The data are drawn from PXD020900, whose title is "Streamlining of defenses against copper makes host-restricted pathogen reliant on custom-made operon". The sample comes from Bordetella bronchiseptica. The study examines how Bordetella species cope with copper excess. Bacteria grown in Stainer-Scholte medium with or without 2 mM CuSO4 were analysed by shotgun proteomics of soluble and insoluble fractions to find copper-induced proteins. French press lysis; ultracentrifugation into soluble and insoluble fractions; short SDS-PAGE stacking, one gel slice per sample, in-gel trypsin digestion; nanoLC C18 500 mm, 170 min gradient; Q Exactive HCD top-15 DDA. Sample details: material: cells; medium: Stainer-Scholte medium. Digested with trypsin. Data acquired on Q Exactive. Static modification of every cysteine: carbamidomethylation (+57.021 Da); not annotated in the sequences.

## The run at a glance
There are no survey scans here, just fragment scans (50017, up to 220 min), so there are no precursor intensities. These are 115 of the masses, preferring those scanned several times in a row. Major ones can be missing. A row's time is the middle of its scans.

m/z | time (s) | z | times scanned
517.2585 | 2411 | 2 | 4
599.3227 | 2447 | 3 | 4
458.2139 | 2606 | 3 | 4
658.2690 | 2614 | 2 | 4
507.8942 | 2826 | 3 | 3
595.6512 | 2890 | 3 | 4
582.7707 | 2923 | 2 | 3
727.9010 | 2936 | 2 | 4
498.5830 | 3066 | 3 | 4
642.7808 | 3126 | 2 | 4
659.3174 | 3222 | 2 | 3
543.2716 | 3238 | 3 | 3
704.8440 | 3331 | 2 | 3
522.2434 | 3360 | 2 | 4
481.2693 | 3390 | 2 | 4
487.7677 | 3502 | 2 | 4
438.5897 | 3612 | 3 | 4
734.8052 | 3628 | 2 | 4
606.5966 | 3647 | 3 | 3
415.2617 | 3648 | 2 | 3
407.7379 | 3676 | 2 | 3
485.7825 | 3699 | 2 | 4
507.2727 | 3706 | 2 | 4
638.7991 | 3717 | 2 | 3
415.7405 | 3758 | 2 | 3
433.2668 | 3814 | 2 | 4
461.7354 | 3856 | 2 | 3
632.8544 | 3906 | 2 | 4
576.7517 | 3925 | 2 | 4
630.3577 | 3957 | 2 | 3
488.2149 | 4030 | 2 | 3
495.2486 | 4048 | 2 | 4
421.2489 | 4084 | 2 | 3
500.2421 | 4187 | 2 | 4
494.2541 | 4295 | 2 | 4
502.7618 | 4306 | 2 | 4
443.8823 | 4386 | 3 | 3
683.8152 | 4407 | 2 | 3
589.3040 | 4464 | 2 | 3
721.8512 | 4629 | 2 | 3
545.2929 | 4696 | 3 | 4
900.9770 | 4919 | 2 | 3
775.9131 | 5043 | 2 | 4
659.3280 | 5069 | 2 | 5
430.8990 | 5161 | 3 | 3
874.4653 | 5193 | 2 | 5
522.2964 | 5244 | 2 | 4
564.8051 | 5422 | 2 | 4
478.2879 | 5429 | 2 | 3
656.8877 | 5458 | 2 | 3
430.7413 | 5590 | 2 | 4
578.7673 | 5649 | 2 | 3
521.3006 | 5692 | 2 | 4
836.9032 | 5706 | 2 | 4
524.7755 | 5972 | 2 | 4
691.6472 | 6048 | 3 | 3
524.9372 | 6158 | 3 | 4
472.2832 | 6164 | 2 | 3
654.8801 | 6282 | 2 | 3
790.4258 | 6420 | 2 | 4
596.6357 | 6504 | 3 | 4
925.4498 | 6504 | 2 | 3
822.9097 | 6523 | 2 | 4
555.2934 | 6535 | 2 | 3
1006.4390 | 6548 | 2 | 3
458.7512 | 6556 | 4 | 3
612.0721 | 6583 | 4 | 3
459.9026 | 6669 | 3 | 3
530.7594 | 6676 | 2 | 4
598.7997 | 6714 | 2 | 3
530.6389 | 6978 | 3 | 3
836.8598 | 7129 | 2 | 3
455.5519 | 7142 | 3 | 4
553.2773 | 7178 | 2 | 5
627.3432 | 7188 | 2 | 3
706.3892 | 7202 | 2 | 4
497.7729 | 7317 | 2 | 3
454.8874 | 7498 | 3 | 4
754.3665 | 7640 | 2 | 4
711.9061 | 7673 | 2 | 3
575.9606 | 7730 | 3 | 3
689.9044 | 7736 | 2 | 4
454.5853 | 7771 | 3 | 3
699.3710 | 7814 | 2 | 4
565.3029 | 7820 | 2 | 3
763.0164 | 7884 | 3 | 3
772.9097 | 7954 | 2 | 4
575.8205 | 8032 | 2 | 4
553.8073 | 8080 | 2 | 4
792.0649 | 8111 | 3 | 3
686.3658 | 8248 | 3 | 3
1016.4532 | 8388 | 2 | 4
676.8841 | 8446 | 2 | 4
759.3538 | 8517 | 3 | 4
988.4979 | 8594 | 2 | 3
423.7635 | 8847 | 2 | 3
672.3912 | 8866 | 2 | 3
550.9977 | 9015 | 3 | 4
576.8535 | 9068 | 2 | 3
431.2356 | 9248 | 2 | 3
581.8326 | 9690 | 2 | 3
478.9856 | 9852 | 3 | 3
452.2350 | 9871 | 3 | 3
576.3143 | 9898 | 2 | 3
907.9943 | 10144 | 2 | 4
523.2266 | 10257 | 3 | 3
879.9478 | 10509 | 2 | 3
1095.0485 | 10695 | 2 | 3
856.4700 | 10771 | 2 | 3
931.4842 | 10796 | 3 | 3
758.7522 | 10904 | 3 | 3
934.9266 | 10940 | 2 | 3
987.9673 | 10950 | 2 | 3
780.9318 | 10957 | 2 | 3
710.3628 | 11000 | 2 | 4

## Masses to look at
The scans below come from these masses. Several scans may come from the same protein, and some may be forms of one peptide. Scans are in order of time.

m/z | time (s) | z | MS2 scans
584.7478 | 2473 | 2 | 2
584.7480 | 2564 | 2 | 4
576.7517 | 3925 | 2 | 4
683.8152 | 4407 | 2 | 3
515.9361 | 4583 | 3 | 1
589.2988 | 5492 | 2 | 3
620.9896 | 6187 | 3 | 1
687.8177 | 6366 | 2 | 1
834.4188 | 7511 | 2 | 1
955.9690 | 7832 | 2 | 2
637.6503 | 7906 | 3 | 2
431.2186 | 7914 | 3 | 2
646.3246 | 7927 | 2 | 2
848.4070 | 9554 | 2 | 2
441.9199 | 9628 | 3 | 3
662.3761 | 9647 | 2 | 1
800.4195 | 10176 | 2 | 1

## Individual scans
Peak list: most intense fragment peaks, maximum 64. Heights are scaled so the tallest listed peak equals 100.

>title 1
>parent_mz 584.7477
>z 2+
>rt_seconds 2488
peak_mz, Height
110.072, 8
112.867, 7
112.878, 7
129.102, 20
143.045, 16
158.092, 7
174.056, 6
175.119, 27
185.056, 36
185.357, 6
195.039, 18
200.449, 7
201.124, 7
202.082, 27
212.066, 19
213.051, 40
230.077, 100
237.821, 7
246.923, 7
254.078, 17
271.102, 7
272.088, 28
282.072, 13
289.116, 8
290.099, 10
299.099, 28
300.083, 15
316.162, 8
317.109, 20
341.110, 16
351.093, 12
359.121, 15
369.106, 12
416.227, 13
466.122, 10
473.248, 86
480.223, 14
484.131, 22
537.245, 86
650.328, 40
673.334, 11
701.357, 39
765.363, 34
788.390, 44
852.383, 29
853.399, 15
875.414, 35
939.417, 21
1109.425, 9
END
Peptide call: DNSSDLGGTM[+15.9949]R [0.99]
What each peak is:
* 175.12 = y1
* 480.22 = y4
* 537.25 = y5
* 650.33 = y6
* 765.36 = y7
* 852.38 = y8
* 939.42 = y9
* 230.08 = b2
* 317.11 = b3
* 158.09 = y1-17
* 416.23 = y4-64
* 473.25 = y5-64
* 701.36 = y7-64
* 788.39 = y8-64
* 212.07 = b2-18
* 213.05 = b2-17
* 299.10 = b3-18
* 300.08 = b3-17
* 202.08 = a2
* 289.12 = a3
* 272.09 = SSD-18 internal
* 290.10 = SSD internal

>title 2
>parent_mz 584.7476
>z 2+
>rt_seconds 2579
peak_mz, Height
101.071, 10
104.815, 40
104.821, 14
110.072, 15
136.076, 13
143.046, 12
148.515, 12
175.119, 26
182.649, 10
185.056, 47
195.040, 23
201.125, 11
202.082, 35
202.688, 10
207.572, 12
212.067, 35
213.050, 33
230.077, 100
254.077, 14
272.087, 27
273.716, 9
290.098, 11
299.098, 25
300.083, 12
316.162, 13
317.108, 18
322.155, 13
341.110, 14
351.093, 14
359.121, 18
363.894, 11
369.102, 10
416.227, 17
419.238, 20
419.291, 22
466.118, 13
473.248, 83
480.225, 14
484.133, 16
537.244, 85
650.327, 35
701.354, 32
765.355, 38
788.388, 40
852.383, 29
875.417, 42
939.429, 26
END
The same precursor as scan 1, but 2 min later. Recurring here: that scan's b3, y1, y4, y5, y6, y7, y8 and y9.
Peptide call: DNSSDLGGTM[+15.9949]R [0.99]
What each peak is:
* 175.12 = y1
* 322.16 = y2
* 480.23 = y4
* 537.24 = y5
* 650.33 = y6
* 765.36 = y7
* 852.38 = y8
* 939.43 = y9
* 230.08 = b2
* 317.11 = b3
* 416.23 = y4-64
* 473.25 = y5-64
* 701.35 = y7-64
* 788.39 = y8-64
* 875.42 = y9-64
* 212.07 = b2-18
* 213.05 = b2-17
* 299.10 = b3-18
* 300.08 = b3-17
* 202.08 = a2
* 272.09 = SSD-18 internal
* 290.10 = SSD internal

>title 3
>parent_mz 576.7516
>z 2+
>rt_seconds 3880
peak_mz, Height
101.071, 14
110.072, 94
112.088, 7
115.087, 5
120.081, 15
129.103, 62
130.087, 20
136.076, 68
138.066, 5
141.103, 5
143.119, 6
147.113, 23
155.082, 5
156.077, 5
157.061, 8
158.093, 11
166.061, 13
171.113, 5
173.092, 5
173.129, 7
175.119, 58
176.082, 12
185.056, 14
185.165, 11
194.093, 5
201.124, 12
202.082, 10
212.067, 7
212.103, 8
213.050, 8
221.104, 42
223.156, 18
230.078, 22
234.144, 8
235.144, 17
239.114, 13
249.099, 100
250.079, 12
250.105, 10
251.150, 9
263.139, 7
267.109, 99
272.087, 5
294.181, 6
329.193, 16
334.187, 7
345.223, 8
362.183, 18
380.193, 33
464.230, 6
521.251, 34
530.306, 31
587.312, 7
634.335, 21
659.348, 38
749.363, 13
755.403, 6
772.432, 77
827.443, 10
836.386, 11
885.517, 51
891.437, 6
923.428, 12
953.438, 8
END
Relative to scan 2, the neutral mass is about 15.99 Da lighter. The peaks in common include scan 2's b2 and y1. Moved by the same mass: scan 2's y4 to 464.23, y5 to 521.25, y6 to 634.34, y7 to 749.36, y9 to 923.43.
Peptide call: DNSSDLGGTMR [0.99]
What each peak is:
* 175.12 = y1
* 464.23 = y4
* 521.25 = y5
* 634.34 = y6
* 749.36 = y7
* 923.43 = y9
* 230.08 = b2
* 158.09 = y1-17
* 212.07 = b2-18
* 213.05 = b2-17
* 202.08 = a2
* 112.09 = immonium R-17

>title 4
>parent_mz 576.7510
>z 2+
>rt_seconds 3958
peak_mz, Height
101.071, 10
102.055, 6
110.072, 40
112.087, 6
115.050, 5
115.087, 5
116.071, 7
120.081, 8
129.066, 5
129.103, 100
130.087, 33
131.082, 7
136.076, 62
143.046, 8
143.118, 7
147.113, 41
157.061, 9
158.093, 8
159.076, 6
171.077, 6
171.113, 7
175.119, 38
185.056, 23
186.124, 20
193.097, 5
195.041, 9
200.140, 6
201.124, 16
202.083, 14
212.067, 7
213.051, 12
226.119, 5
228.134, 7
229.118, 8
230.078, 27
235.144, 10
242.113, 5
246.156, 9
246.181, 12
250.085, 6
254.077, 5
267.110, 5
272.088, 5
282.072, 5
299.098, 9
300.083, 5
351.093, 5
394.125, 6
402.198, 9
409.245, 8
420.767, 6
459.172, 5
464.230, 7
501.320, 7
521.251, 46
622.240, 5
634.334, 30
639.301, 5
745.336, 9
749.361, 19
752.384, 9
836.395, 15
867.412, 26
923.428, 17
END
The same precursor as scan 3. Recurring here: that scan's b2, y1, y4, y5, y6, y7 and y9.
Peptide call: DNSSDLGGTMR [0.99]
What each peak is:
* 175.12 = y1
* 464.23 = y4
* 521.25 = y5
* 634.33 = y6
* 749.36 = y7
* 836.40 = y8
* 923.43 = y9
* 230.08 = b2
* 158.09 = y1-17
* 212.07 = b2-18
* 213.05 = b2-17
* 299.10 = b3-18
* 300.08 = b3-17
* 202.08 = a2
* 228.13 = LGG internal
* 112.09 = immonium R-17

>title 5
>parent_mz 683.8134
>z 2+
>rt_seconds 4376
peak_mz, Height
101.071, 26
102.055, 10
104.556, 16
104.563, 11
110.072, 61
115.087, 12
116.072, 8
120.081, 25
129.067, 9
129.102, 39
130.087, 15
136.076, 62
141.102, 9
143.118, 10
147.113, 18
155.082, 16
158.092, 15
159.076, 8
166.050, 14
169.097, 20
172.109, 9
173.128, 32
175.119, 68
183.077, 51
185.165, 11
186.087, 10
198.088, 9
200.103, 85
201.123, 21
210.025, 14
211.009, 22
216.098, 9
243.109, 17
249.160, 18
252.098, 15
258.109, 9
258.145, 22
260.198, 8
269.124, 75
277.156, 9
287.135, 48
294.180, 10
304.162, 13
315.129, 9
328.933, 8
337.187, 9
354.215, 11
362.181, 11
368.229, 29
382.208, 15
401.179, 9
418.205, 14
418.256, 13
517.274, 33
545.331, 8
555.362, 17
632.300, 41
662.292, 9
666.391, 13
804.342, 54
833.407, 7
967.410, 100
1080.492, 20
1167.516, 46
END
Peptide call: AQSIYGDDVNER [0.99]
What each peak is:
* 175.12 = y1
* 304.16 = y2
* 418.21 = y3
* 517.27 = y4
* 632.30 = y5
* 804.34 = y7
* 967.41 = y8
* 1080.49 = y9
* 200.10 = b2
* 287.14 = b3
* 158.09 = y1-17
* 401.18 = y3-17
* 183.08 = b2-17
* 269.12 = b3-18
* 382.21 = b4-18
* 172.11 = a2
* 173.13 = SI-28 internal
* 198.09 = QS-18 internal
* 201.12 = SI internal
* 216.10 = QS internal
* 249.16 = IY-28 internal
* 277.16 = IY internal
* 101.07 = immonium Q
* 102.06 = immonium E
* 136.08 = immonium Y

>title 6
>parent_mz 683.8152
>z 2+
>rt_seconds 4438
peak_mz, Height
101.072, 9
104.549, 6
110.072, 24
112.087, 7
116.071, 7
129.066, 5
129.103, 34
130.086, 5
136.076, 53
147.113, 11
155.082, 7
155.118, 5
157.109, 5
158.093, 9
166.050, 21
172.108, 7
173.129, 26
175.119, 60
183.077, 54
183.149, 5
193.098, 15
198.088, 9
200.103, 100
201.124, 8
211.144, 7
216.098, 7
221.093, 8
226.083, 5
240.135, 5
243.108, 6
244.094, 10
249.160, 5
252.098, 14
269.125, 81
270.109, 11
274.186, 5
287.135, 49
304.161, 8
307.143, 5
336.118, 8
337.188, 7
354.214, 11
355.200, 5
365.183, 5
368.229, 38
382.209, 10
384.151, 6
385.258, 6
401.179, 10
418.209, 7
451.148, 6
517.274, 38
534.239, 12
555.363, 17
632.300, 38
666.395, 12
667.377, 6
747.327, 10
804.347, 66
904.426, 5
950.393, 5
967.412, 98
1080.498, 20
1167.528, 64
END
The same precursor as scan 5. Recurring here: that scan's y1, y2, y3, y4, y5, y7, y8 and y9.
Peptide call: AQSIYGDDVNER [0.99]
What each peak is:
* 175.12 = y1
* 304.16 = y2
* 418.21 = y3
* 517.27 = y4
* 632.30 = y5
* 747.33 = y6
* 804.35 = y7
* 967.41 = y8
* 1080.50 = y9
* 1167.53 = y10
* 200.10 = b2
* 287.14 = b3
* 157.11 = y1-18
* 158.09 = y1-17
* 401.18 = y3-17
* 950.39 = y8-17
* 183.08 = b2-17
* 269.13 = b3-18
* 270.11 = b3-17
* 382.21 = b4-18
* 172.11 = a2
* 173.13 = SI-28 internal
* 193.10 = YG-28 internal
* 198.09 = QS-18 internal
* 201.12 = SI internal
* 216.10 = QS internal
* 221.09 = YG internal
* 226.08 = NE-18 internal
* 244.09 = NE internal
* 336.12 = YGD internal
* 451.15 = YGDD internal
* 101.07 = immonium Q
* 112.09 = immonium R-17
* 136.08 = immonium Y

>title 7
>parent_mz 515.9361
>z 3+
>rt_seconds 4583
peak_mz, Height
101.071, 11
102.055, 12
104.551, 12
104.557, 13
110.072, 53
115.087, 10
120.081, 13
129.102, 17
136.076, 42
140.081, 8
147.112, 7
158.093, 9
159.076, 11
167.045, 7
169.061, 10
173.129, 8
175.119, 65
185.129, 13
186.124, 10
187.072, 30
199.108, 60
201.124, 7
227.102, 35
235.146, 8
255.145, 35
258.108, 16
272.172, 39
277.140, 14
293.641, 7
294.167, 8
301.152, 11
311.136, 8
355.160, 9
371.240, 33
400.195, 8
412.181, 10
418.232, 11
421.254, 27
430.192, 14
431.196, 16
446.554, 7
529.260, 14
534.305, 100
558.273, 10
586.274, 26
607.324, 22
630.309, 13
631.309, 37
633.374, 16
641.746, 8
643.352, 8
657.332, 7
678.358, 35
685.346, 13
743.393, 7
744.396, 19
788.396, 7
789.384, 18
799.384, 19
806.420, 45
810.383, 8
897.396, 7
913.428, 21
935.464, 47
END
Peptide call: HRYEVNNVYVPR [0.99]
What each peak is:
* 175.12 = y1
* 272.17 = y2
* 371.24 = y3
* 186.12 = y3^2
* 534.31 = y4
* 633.37 = y5
* 294.17 = b2
* 586.27 = b4
* 293.64 = b4^2
* 685.35 = b5
* 799.38 = b6
* 400.20 = b6^2
* 913.43 = b7
* 158.09 = y1-17
* 255.15 = y2-17
* 277.14 = b2-17
* 102.06 = immonium E
* 110.07 = immonium H
* 136.08 = immonium Y

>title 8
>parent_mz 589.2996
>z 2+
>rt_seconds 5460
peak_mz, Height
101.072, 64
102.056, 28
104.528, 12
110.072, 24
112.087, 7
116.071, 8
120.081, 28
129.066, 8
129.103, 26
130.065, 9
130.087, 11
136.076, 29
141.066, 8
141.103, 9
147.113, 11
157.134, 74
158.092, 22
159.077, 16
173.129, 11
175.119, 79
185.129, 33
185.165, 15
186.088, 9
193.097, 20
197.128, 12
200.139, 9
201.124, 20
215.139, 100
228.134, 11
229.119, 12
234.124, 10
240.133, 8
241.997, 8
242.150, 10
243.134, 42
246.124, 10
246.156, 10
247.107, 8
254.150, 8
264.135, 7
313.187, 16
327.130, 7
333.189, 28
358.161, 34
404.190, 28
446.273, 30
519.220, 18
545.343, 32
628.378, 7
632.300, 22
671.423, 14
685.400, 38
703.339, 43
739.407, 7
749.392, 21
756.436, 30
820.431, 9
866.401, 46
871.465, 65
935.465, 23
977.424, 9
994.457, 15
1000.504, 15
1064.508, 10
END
Peptide call: LEDAGM[+15.9949]VISAR [0.99]
What each peak is:
* 175.12 = y1
* 246.16 = y2
* 333.19 = y3
* 446.27 = y4
* 545.34 = y5
* 749.39 = y7
* 820.43 = y8
* 935.47 = y9
* 1064.51 = y10
* 243.13 = b2
* 358.16 = b3
* 158.09 = y1-17
* 628.38 = y6-64
* 685.40 = y7-64
* 756.44 = y8-64
* 871.47 = y9-64
* 1000.50 = y10-64
* 215.14 = a2
* 102.06 = immonium E
* 112.09 = immonium R-17
Probably co-isolated: ALQYAIDNDR, 2+, precursor 589.79. Ions: b2 185.13, b3 313.19, y3 404.19, y4 519.22, y5 632.30, y6 703.34, y7 866.40, y8 994.46

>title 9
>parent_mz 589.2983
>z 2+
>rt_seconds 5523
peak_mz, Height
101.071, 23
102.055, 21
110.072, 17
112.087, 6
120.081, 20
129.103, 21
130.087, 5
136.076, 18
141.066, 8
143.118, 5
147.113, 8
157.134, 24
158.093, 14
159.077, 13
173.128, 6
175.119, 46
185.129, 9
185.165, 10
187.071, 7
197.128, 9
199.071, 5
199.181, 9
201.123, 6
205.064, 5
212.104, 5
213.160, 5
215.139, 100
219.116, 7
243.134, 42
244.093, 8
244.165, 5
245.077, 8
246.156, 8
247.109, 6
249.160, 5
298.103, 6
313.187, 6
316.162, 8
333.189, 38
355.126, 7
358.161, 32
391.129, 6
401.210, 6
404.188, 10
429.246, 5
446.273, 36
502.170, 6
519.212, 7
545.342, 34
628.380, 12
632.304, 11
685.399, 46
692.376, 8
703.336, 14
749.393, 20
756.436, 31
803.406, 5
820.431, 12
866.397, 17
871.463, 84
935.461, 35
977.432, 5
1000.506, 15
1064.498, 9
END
The same precursor as scan 8. Recurring here: scan 8's y2, y3, y4, y5, y7, y8, y9 and y10.
Peptide call: LEDAGM[+15.9949]VISAR [0.99]
What each peak is:
* 175.12 = y1
* 246.16 = y2
* 333.19 = y3
* 446.27 = y4
* 545.34 = y5
* 692.38 = y6
* 749.39 = y7
* 820.43 = y8
* 935.46 = y9
* 1064.50 = y10
* 243.13 = b2
* 358.16 = b3
* 158.09 = y1-17
* 316.16 = y3-17
* 429.25 = y4-17
* 628.38 = y6-64
* 685.40 = y7-64
* 756.44 = y8-64
* 803.41 = y8-17
* 871.46 = y9-64
* 1000.51 = y10-64
* 215.14 = a2
* 141.07 = SA-18 internal
* 159.08 = SA internal
* 173.13 = IS-28 internal
* 185.17 = VI-28 internal
* 187.07 = DA internal
* 201.12 = IS internal
* 205.06 = GM[+15.9949] internal
* 213.16 = VI internal
* 244.09 = DAG internal
* 245.08 = ED internal
* 391.13 = DAGM[+15.9949] internal
* 102.06 = immonium E
* 112.09 = immonium R-17

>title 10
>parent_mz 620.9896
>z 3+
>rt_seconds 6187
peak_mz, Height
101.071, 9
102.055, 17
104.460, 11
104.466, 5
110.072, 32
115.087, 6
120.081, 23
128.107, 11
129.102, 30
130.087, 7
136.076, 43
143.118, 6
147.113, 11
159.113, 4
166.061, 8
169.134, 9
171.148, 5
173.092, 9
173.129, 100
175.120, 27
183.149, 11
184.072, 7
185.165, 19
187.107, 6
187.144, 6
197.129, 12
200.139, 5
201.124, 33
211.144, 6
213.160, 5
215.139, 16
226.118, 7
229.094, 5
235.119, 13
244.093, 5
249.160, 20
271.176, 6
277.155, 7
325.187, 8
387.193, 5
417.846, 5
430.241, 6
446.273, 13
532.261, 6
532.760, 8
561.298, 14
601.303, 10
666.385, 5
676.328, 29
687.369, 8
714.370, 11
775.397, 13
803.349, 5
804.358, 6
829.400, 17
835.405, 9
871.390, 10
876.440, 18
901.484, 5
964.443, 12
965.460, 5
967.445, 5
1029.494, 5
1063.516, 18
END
Peptide call: no reliable match
Seems to contain ions of: NNGVKDNELTVDDSALR, 3+, precursor 620.64. Ions: y1 175.12, b2 229.09, y4 446.27, y5 561.30, y6 676.33, y7 775.40, b8 871.39, y8 876.44

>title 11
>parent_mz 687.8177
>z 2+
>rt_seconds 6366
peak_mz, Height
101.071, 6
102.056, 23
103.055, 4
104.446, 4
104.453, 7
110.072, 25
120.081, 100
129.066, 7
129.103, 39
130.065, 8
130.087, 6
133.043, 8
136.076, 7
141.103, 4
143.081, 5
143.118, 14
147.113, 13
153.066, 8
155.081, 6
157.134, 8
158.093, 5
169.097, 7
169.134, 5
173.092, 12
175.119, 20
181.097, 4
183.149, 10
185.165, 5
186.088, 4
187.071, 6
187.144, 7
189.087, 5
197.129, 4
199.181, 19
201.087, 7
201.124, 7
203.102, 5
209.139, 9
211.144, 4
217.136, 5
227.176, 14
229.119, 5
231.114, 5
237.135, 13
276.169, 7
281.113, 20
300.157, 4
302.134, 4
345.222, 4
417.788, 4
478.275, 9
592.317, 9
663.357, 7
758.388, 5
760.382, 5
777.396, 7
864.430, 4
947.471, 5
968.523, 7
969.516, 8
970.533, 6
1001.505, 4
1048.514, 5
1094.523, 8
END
Peptide call: HVAGLGGANSTEFD [0.99]
What each peak is:
* 281.11 = y2
* 237.14 = b2
* 478.28 = b5
* 592.32 = b7
* 663.36 = b8
* 777.40 = b9
* 864.43 = b10
* 1094.52 = b12
* 760.38 = b9-17
* 947.47 = b11-18
* 209.14 = a2
* 186.09 = GGA internal
* 102.06 = immonium E
* 110.07 = immonium H
* 120.08 = immonium F

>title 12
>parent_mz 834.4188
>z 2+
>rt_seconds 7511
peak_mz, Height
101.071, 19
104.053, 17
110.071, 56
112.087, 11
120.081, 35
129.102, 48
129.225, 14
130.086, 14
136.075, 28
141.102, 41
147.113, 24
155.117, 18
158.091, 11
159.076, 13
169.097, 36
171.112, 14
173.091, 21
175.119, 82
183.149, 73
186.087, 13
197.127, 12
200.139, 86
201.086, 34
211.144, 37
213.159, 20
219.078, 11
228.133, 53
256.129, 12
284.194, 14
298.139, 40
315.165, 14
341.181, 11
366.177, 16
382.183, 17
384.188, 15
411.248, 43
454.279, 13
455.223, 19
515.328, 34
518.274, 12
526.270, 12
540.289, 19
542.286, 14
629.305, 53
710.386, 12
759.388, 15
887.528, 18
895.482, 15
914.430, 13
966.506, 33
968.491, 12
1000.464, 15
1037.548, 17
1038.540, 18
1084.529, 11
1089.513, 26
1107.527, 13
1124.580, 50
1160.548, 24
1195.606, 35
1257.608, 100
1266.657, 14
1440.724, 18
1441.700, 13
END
Peptide call: AEPLPASQDEDGLVAR [0.99]
What each peak is:
* 175.12 = y1
* 515.33 = y5
* 1089.51 = y10
* 1160.55 = y11
* 1257.61 = y12
* 629.31 = y12^2
* 201.09 = b2
* 298.14 = b3
* 158.09 = y1-17
* 173.09 = a2
* 256.13 = PAS internal
* 284.19 = LVA internal
* 384.19 = PASQ internal
* 101.07 = immonium Q
* 112.09 = immonium R-17

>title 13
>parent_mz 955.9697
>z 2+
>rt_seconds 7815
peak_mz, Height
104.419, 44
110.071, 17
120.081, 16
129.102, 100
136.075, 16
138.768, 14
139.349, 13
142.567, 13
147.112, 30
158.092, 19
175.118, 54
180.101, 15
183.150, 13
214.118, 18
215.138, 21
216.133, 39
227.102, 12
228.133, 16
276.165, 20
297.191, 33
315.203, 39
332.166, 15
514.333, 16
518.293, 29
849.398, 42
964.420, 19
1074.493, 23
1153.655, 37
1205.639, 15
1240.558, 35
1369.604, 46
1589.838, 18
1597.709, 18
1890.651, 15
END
Peptide call: SKVNIEYIDSEDIETR [0.99]
What each peak is:
* 175.12 = y1
* 276.17 = y2
* 518.29 = y4
* 849.40 = y7
* 964.42 = y8
* 1240.56 = y10
* 1369.60 = y11
* 216.13 = b2
* 315.20 = b3
* 158.09 = y1-17
* 297.19 = b3-18
* 214.12 = VN internal
* 228.13 = NI internal
* 136.08 = immonium Y

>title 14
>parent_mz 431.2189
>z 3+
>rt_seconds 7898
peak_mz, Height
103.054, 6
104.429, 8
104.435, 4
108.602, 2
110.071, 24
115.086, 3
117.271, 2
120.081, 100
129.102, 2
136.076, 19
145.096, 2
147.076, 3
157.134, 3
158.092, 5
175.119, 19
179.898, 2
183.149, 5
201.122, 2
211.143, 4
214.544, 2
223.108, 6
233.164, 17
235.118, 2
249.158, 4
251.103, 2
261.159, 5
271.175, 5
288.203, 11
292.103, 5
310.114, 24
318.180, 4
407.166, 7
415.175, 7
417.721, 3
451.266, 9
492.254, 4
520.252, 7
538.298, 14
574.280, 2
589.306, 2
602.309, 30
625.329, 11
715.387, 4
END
Peptide call: DGHPLFSSYIR [0.99]
What each peak is:
* 175.12 = y1
* 288.20 = y2
* 451.27 = y3
* 538.30 = y4
* 625.33 = y5
* 310.11 = b3
* 407.17 = b4
* 520.25 = b5
* 158.09 = y1-17
* 271.18 = y2-17
* 292.10 = b3-18
* 492.25 = a5
* 183.15 = PL-28 internal
* 211.14 = PL internal
* 223.11 = SY-28 internal
* 233.16 = LF-28 internal
* 235.12 = HP internal
* 251.10 = SY internal
* 261.16 = LF internal
* 110.07 = immonium H
* 120.08 = immonium F
* 136.08 = immonium Y

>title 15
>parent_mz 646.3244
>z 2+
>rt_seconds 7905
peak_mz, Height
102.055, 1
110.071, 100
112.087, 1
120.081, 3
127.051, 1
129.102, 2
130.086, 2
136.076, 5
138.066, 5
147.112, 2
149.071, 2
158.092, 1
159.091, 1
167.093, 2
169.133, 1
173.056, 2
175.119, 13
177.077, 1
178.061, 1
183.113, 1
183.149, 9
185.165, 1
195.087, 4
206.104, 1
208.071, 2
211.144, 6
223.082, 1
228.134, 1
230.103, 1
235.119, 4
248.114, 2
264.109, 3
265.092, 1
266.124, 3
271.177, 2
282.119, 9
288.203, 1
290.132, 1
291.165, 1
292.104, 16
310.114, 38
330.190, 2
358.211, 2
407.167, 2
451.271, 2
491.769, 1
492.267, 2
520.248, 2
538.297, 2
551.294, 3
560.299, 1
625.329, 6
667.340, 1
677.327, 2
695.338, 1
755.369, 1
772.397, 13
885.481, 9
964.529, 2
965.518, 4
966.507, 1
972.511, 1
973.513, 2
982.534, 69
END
Same neutral mass as scan 14, in a different charge state and at about the same time. The peaks in common include scan 14's b3, b4, b5, y1, y2, y4 and y5.
Peptide call: DGHPLFSSYIR [0.99]
What each peak is:
* 175.12 = y1
* 288.20 = y2
* 538.30 = y4
* 625.33 = y5
* 772.40 = y6
* 885.48 = y7
* 982.53 = y8
* 491.77 = y8^2
* 560.30 = y9^2
* 173.06 = b2
* 310.11 = b3
* 407.17 = b4
* 520.25 = b5
* 158.09 = y1-17
* 271.18 = y2-17
* 755.37 = y6-17
* 964.53 = y8-18
* 551.29 = y9-18^2
* 292.10 = b3-18
* 282.12 = a3
* 167.09 = GH-28 internal
* 183.15 = PL-28 internal
* 195.09 = GH internal
* 211.14 = PL internal
* 235.12 = HP internal
* 358.21 = PLF internal
* 695.34 = PLFSSY internal
* 110.07 = immonium H
* 112.09 = immonium R-17
* 120.08 = immonium F
* 136.08 = immonium Y

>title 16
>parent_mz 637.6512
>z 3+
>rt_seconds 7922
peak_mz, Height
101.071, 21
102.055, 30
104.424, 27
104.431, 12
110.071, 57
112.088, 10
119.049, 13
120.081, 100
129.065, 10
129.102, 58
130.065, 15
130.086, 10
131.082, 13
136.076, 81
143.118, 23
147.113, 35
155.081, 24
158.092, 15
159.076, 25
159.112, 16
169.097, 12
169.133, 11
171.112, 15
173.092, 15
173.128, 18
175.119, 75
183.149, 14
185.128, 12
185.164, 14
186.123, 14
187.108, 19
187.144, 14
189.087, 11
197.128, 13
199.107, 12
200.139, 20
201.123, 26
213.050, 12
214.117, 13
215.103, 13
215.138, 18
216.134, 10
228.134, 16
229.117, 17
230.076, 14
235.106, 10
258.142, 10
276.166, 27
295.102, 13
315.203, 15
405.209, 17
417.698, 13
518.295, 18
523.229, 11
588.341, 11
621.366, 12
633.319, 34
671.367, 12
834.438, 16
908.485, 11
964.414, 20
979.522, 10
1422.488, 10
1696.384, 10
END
The same neutral mass as scan 13, at another charge, but 2 min later. Shared peaks include scan 13's b2, b3, y1, y2, y4 and y8.
Peptide call: SKVNIEYIDSEDIETR [0.99]
What each peak is:
* 175.12 = y1
* 276.17 = y2
* 405.21 = y3
* 518.30 = y4
* 633.32 = y5
* 964.41 = y8
* 216.13 = b2
* 315.20 = b3
* 671.37 = b6
* 834.44 = b7
* 158.09 = y1-17
* 199.11 = b2-17
* 102.06 = immonium E
* 112.09 = immonium R-17
* 136.08 = immonium Y

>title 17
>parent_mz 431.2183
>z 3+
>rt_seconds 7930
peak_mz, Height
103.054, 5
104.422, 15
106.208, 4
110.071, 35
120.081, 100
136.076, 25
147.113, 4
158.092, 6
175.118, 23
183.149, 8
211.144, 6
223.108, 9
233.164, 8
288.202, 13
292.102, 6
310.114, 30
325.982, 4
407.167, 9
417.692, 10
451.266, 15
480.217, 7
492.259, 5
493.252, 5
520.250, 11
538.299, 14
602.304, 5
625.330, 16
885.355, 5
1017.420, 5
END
Same neutral mass as scan 15, in a different charge state and at about the same time. The peaks in common include that scan's b3, b4, b5, y1, y2, y4 and y5.
Peptide call: DGHPLFSSYIR [0.99]
What each peak is:
* 175.12 = y1
* 288.20 = y2
* 451.27 = y3
* 538.30 = y4
* 625.33 = y5
* 310.11 = b3
* 407.17 = b4
* 520.25 = b5
* 158.09 = y1-17
* 292.10 = b3-18
* 492.26 = a5
* 183.15 = PL-28 internal
* 211.14 = PL internal
* 110.07 = immonium H
* 120.08 = immonium F
* 136.08 = immonium Y

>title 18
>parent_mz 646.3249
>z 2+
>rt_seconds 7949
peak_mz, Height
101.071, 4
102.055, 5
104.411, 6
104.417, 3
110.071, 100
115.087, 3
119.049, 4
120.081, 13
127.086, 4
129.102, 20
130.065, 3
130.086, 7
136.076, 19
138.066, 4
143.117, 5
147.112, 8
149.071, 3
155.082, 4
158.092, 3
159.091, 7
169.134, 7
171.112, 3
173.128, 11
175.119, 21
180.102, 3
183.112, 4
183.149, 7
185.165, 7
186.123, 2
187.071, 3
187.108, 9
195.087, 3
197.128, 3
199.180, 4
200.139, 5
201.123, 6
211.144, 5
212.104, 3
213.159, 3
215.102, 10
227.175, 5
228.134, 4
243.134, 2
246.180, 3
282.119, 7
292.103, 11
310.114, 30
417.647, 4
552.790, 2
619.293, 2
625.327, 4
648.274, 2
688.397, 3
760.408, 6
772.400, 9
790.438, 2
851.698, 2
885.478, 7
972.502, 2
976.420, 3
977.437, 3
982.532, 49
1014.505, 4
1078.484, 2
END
Same neutral mass as scan 14, in a different charge state. Recurring here: scan 14's b3, y1 and y5.
Peptide call: DGHPLFSSYIR [0.99]
What each peak is:
* 175.12 = y1
* 625.33 = y5
* 772.40 = y6
* 885.48 = y7
* 982.53 = y8
* 310.11 = b3
* 158.09 = y1-17
* 292.10 = b3-18
* 282.12 = a3
* 183.15 = PL-28 internal
* 195.09 = GH internal
* 211.14 = PL internal
* 110.07 = immonium H
* 120.08 = immonium F
* 136.08 = immonium Y

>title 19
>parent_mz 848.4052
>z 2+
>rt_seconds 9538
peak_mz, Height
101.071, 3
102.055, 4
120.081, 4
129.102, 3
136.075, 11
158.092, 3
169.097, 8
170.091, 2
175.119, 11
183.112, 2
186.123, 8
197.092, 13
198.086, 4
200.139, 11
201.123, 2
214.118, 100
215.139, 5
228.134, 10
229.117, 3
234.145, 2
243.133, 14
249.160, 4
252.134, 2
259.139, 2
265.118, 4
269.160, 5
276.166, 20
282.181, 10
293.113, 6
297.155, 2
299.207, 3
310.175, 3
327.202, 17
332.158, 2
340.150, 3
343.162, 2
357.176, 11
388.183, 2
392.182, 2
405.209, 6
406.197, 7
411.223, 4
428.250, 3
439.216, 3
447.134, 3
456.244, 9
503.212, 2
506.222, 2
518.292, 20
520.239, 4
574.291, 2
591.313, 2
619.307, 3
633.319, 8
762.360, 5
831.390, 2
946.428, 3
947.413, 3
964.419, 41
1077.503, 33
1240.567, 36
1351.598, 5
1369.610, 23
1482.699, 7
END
Relative to scan 13, the neutral mass is about 215.13 Da lighter. The peaks in common include that scan's y1, y2, y4, y8, y10 and y11.
Peptide call: VNIEYIDSEDIETR [0.99]
What each peak is:
* 175.12 = y1
* 276.17 = y2
* 405.21 = y3
* 518.29 = y4
* 633.32 = y5
* 762.36 = y6
* 964.42 = y8
* 1077.50 = y9
* 1240.57 = y10
* 1369.61 = y11
* 1482.70 = y12
* 214.12 = b2
* 327.20 = b3
* 456.24 = b4
* 619.31 = b5
* 158.09 = y1-17
* 259.14 = y2-17
* 388.18 = y3-17
* 831.39 = y7-18
* 1351.60 = y11-18
* 197.09 = b2-17
* 310.18 = b3-17
* 439.22 = b4-17
* 186.12 = a2
* 299.21 = a3
* 428.25 = a4
* 591.31 = a5
* 200.14 = NI-28 internal
* 201.12 = ID-28 internal
* 215.14 = IE-28 internal
* 228.13 = NI internal
* 229.12 = ID internal
* 243.13 = IE internal
* 265.12 = EY-28 internal
* 293.11 = EY internal
* 357.18 = NIE internal
* 392.18 = YID internal
* 406.20 = IEY internal
* 447.13 = DSED internal
* 520.24 = NIEY internal
* 102.06 = immonium E
* 136.08 = immonium Y

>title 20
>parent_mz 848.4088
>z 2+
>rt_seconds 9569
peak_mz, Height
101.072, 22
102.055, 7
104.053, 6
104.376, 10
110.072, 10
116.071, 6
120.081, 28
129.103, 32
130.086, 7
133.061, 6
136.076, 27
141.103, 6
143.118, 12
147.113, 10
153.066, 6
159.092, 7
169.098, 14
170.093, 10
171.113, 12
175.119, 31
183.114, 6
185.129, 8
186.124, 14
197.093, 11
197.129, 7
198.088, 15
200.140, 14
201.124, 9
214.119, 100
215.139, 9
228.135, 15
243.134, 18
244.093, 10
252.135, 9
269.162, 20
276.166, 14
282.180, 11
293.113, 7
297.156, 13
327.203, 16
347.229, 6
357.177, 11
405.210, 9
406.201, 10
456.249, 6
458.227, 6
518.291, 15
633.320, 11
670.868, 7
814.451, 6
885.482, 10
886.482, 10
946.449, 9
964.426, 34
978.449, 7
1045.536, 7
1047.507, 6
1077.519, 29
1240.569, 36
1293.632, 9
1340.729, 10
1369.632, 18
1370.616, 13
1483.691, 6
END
Same precursor as scan 19. Shared peaks include that scan's y2, y3, y4, y5, y8, y9, y10 and y11.
Peptide call: VNIEYIDSEDIETR [0.99]
What each peak is:
* 175.12 = y1
* 276.17 = y2
* 405.21 = y3
* 518.29 = y4
* 633.32 = y5
* 964.43 = y8
* 1077.52 = y9
* 1240.57 = y10
* 1369.63 = y11
* 214.12 = b2
* 327.20 = b3
* 456.25 = b4
* 197.09 = b2-17
* 186.12 = a2
* 200.14 = NI-28 internal
* 215.14 = IE-28 internal
* 228.14 = NI internal
* 243.13 = IE internal
* 293.11 = EY internal
* 357.18 = NIE internal
* 406.20 = IEY internal
* 102.06 = immonium E
* 136.08 = immonium Y

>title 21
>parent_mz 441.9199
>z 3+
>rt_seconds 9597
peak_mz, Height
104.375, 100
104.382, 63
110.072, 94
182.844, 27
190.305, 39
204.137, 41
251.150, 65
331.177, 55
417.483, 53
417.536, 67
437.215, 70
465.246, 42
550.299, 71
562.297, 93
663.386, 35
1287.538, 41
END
Peptide call: HLDAILVPGGFGK [0.99]
What each peak is:
* 204.14 = y2
* 465.25 = y5
* 562.30 = y6
* 251.15 = b2
* 437.22 = b4
* 550.30 = b5
* 663.39 = b6
* 110.07 = immonium H

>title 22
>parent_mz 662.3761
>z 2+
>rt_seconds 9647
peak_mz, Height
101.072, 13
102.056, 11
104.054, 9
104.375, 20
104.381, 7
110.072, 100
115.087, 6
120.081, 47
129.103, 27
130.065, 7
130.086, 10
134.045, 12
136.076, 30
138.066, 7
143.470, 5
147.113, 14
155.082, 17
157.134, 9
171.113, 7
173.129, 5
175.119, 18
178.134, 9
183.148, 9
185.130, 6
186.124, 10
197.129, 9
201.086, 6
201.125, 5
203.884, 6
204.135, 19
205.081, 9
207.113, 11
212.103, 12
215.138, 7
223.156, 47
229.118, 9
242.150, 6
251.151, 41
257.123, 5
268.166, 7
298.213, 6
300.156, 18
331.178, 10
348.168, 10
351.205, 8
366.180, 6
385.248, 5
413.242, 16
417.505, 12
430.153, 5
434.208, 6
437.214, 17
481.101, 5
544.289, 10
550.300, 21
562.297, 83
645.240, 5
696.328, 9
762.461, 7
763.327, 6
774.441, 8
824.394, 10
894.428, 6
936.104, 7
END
Same neutral mass as scan 21, in a different charge state. The peaks in common include that scan's b2, b4, b5, y2 and y6.
Peptide call: HLDAILVPGGFGK [0.99]
What each peak is:
* 147.11 = y1
* 204.14 = y2
* 351.21 = y3
* 562.30 = y6
* 774.44 = y8
* 251.15 = b2
* 366.18 = b3
* 437.21 = b4
* 550.30 = b5
* 762.46 = b7
* 129.10 = y1-18
* 130.09 = y1-17
* 186.12 = y2-18
* 348.17 = b3-18
* 223.16 = a2
* 155.08 = PG internal
* 157.13 = AI-28 internal
* 185.13 = AI internal
* 197.13 = VP internal
* 201.13 = LD-28 internal
* 212.10 = PGG internal
* 229.12 = LD internal
* 298.21 = AIL internal
* 300.16 = LDA internal
* 413.24 = LDAI internal
* 110.07 = immonium H
* 120.08 = immonium F

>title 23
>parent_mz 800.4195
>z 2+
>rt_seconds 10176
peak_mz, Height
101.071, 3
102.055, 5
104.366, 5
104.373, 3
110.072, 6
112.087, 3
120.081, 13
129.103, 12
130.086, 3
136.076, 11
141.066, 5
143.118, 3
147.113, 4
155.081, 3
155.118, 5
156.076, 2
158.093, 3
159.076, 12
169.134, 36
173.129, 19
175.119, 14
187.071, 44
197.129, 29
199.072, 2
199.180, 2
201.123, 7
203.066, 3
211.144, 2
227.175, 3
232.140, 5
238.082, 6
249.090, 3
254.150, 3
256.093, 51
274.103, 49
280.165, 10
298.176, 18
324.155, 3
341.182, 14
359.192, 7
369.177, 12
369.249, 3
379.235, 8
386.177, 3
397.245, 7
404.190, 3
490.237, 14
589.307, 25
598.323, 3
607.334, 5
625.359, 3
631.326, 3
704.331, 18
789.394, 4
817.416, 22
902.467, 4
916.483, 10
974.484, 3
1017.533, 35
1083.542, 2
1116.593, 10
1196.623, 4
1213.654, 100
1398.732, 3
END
Peptide call: unidentified

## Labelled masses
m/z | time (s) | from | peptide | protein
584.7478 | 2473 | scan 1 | DNSSDLGGTM[+15.9949]R | pyrG
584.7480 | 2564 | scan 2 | DNSSDLGGTM[+15.9949]R | pyrG
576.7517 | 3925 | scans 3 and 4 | DNSSDLGGTMR | pyrG
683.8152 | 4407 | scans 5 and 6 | AQSIYGDDVNER | pyrG
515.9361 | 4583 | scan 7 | HRYEVNNVYVPR | pyrG
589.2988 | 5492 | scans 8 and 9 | LEDAGM[+15.9949]VISAR | pyrG
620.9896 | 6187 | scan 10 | not assigned | -
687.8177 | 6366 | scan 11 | HVAGLGGANSTEFD | pyrG
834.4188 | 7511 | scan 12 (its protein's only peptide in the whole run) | AEPLPASQDEDGLVAR | recG (rests on one peptide)
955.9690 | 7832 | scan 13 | SKVNIEYIDSEDIETR | pyrG
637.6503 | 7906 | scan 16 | SKVNIEYIDSEDIETR | pyrG
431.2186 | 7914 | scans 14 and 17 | DGHPLFSSYIR | pyrG
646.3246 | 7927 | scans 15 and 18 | DGHPLFSSYIR | pyrG
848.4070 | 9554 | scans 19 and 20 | VNIEYIDSEDIETR | pyrG
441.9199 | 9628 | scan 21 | HLDAILVPGGFGK | pyrG
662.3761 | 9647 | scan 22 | HLDAILVPGGFGK | pyrG
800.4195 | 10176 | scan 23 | not assigned | -

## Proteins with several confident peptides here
- Scans 1, 2, 3, 4, 5, 6, 7, 8, 9, 11, 13, 14, 15, 16, 17, 18, 19, 20, 21 and 22: 9 peptides of CTP synthase (pyrG, Q7WD72). These scans cover residues 325-340, 347-359, 396-409, 434-444, 458-469, 472-494 and 527-537 of its 550 residues.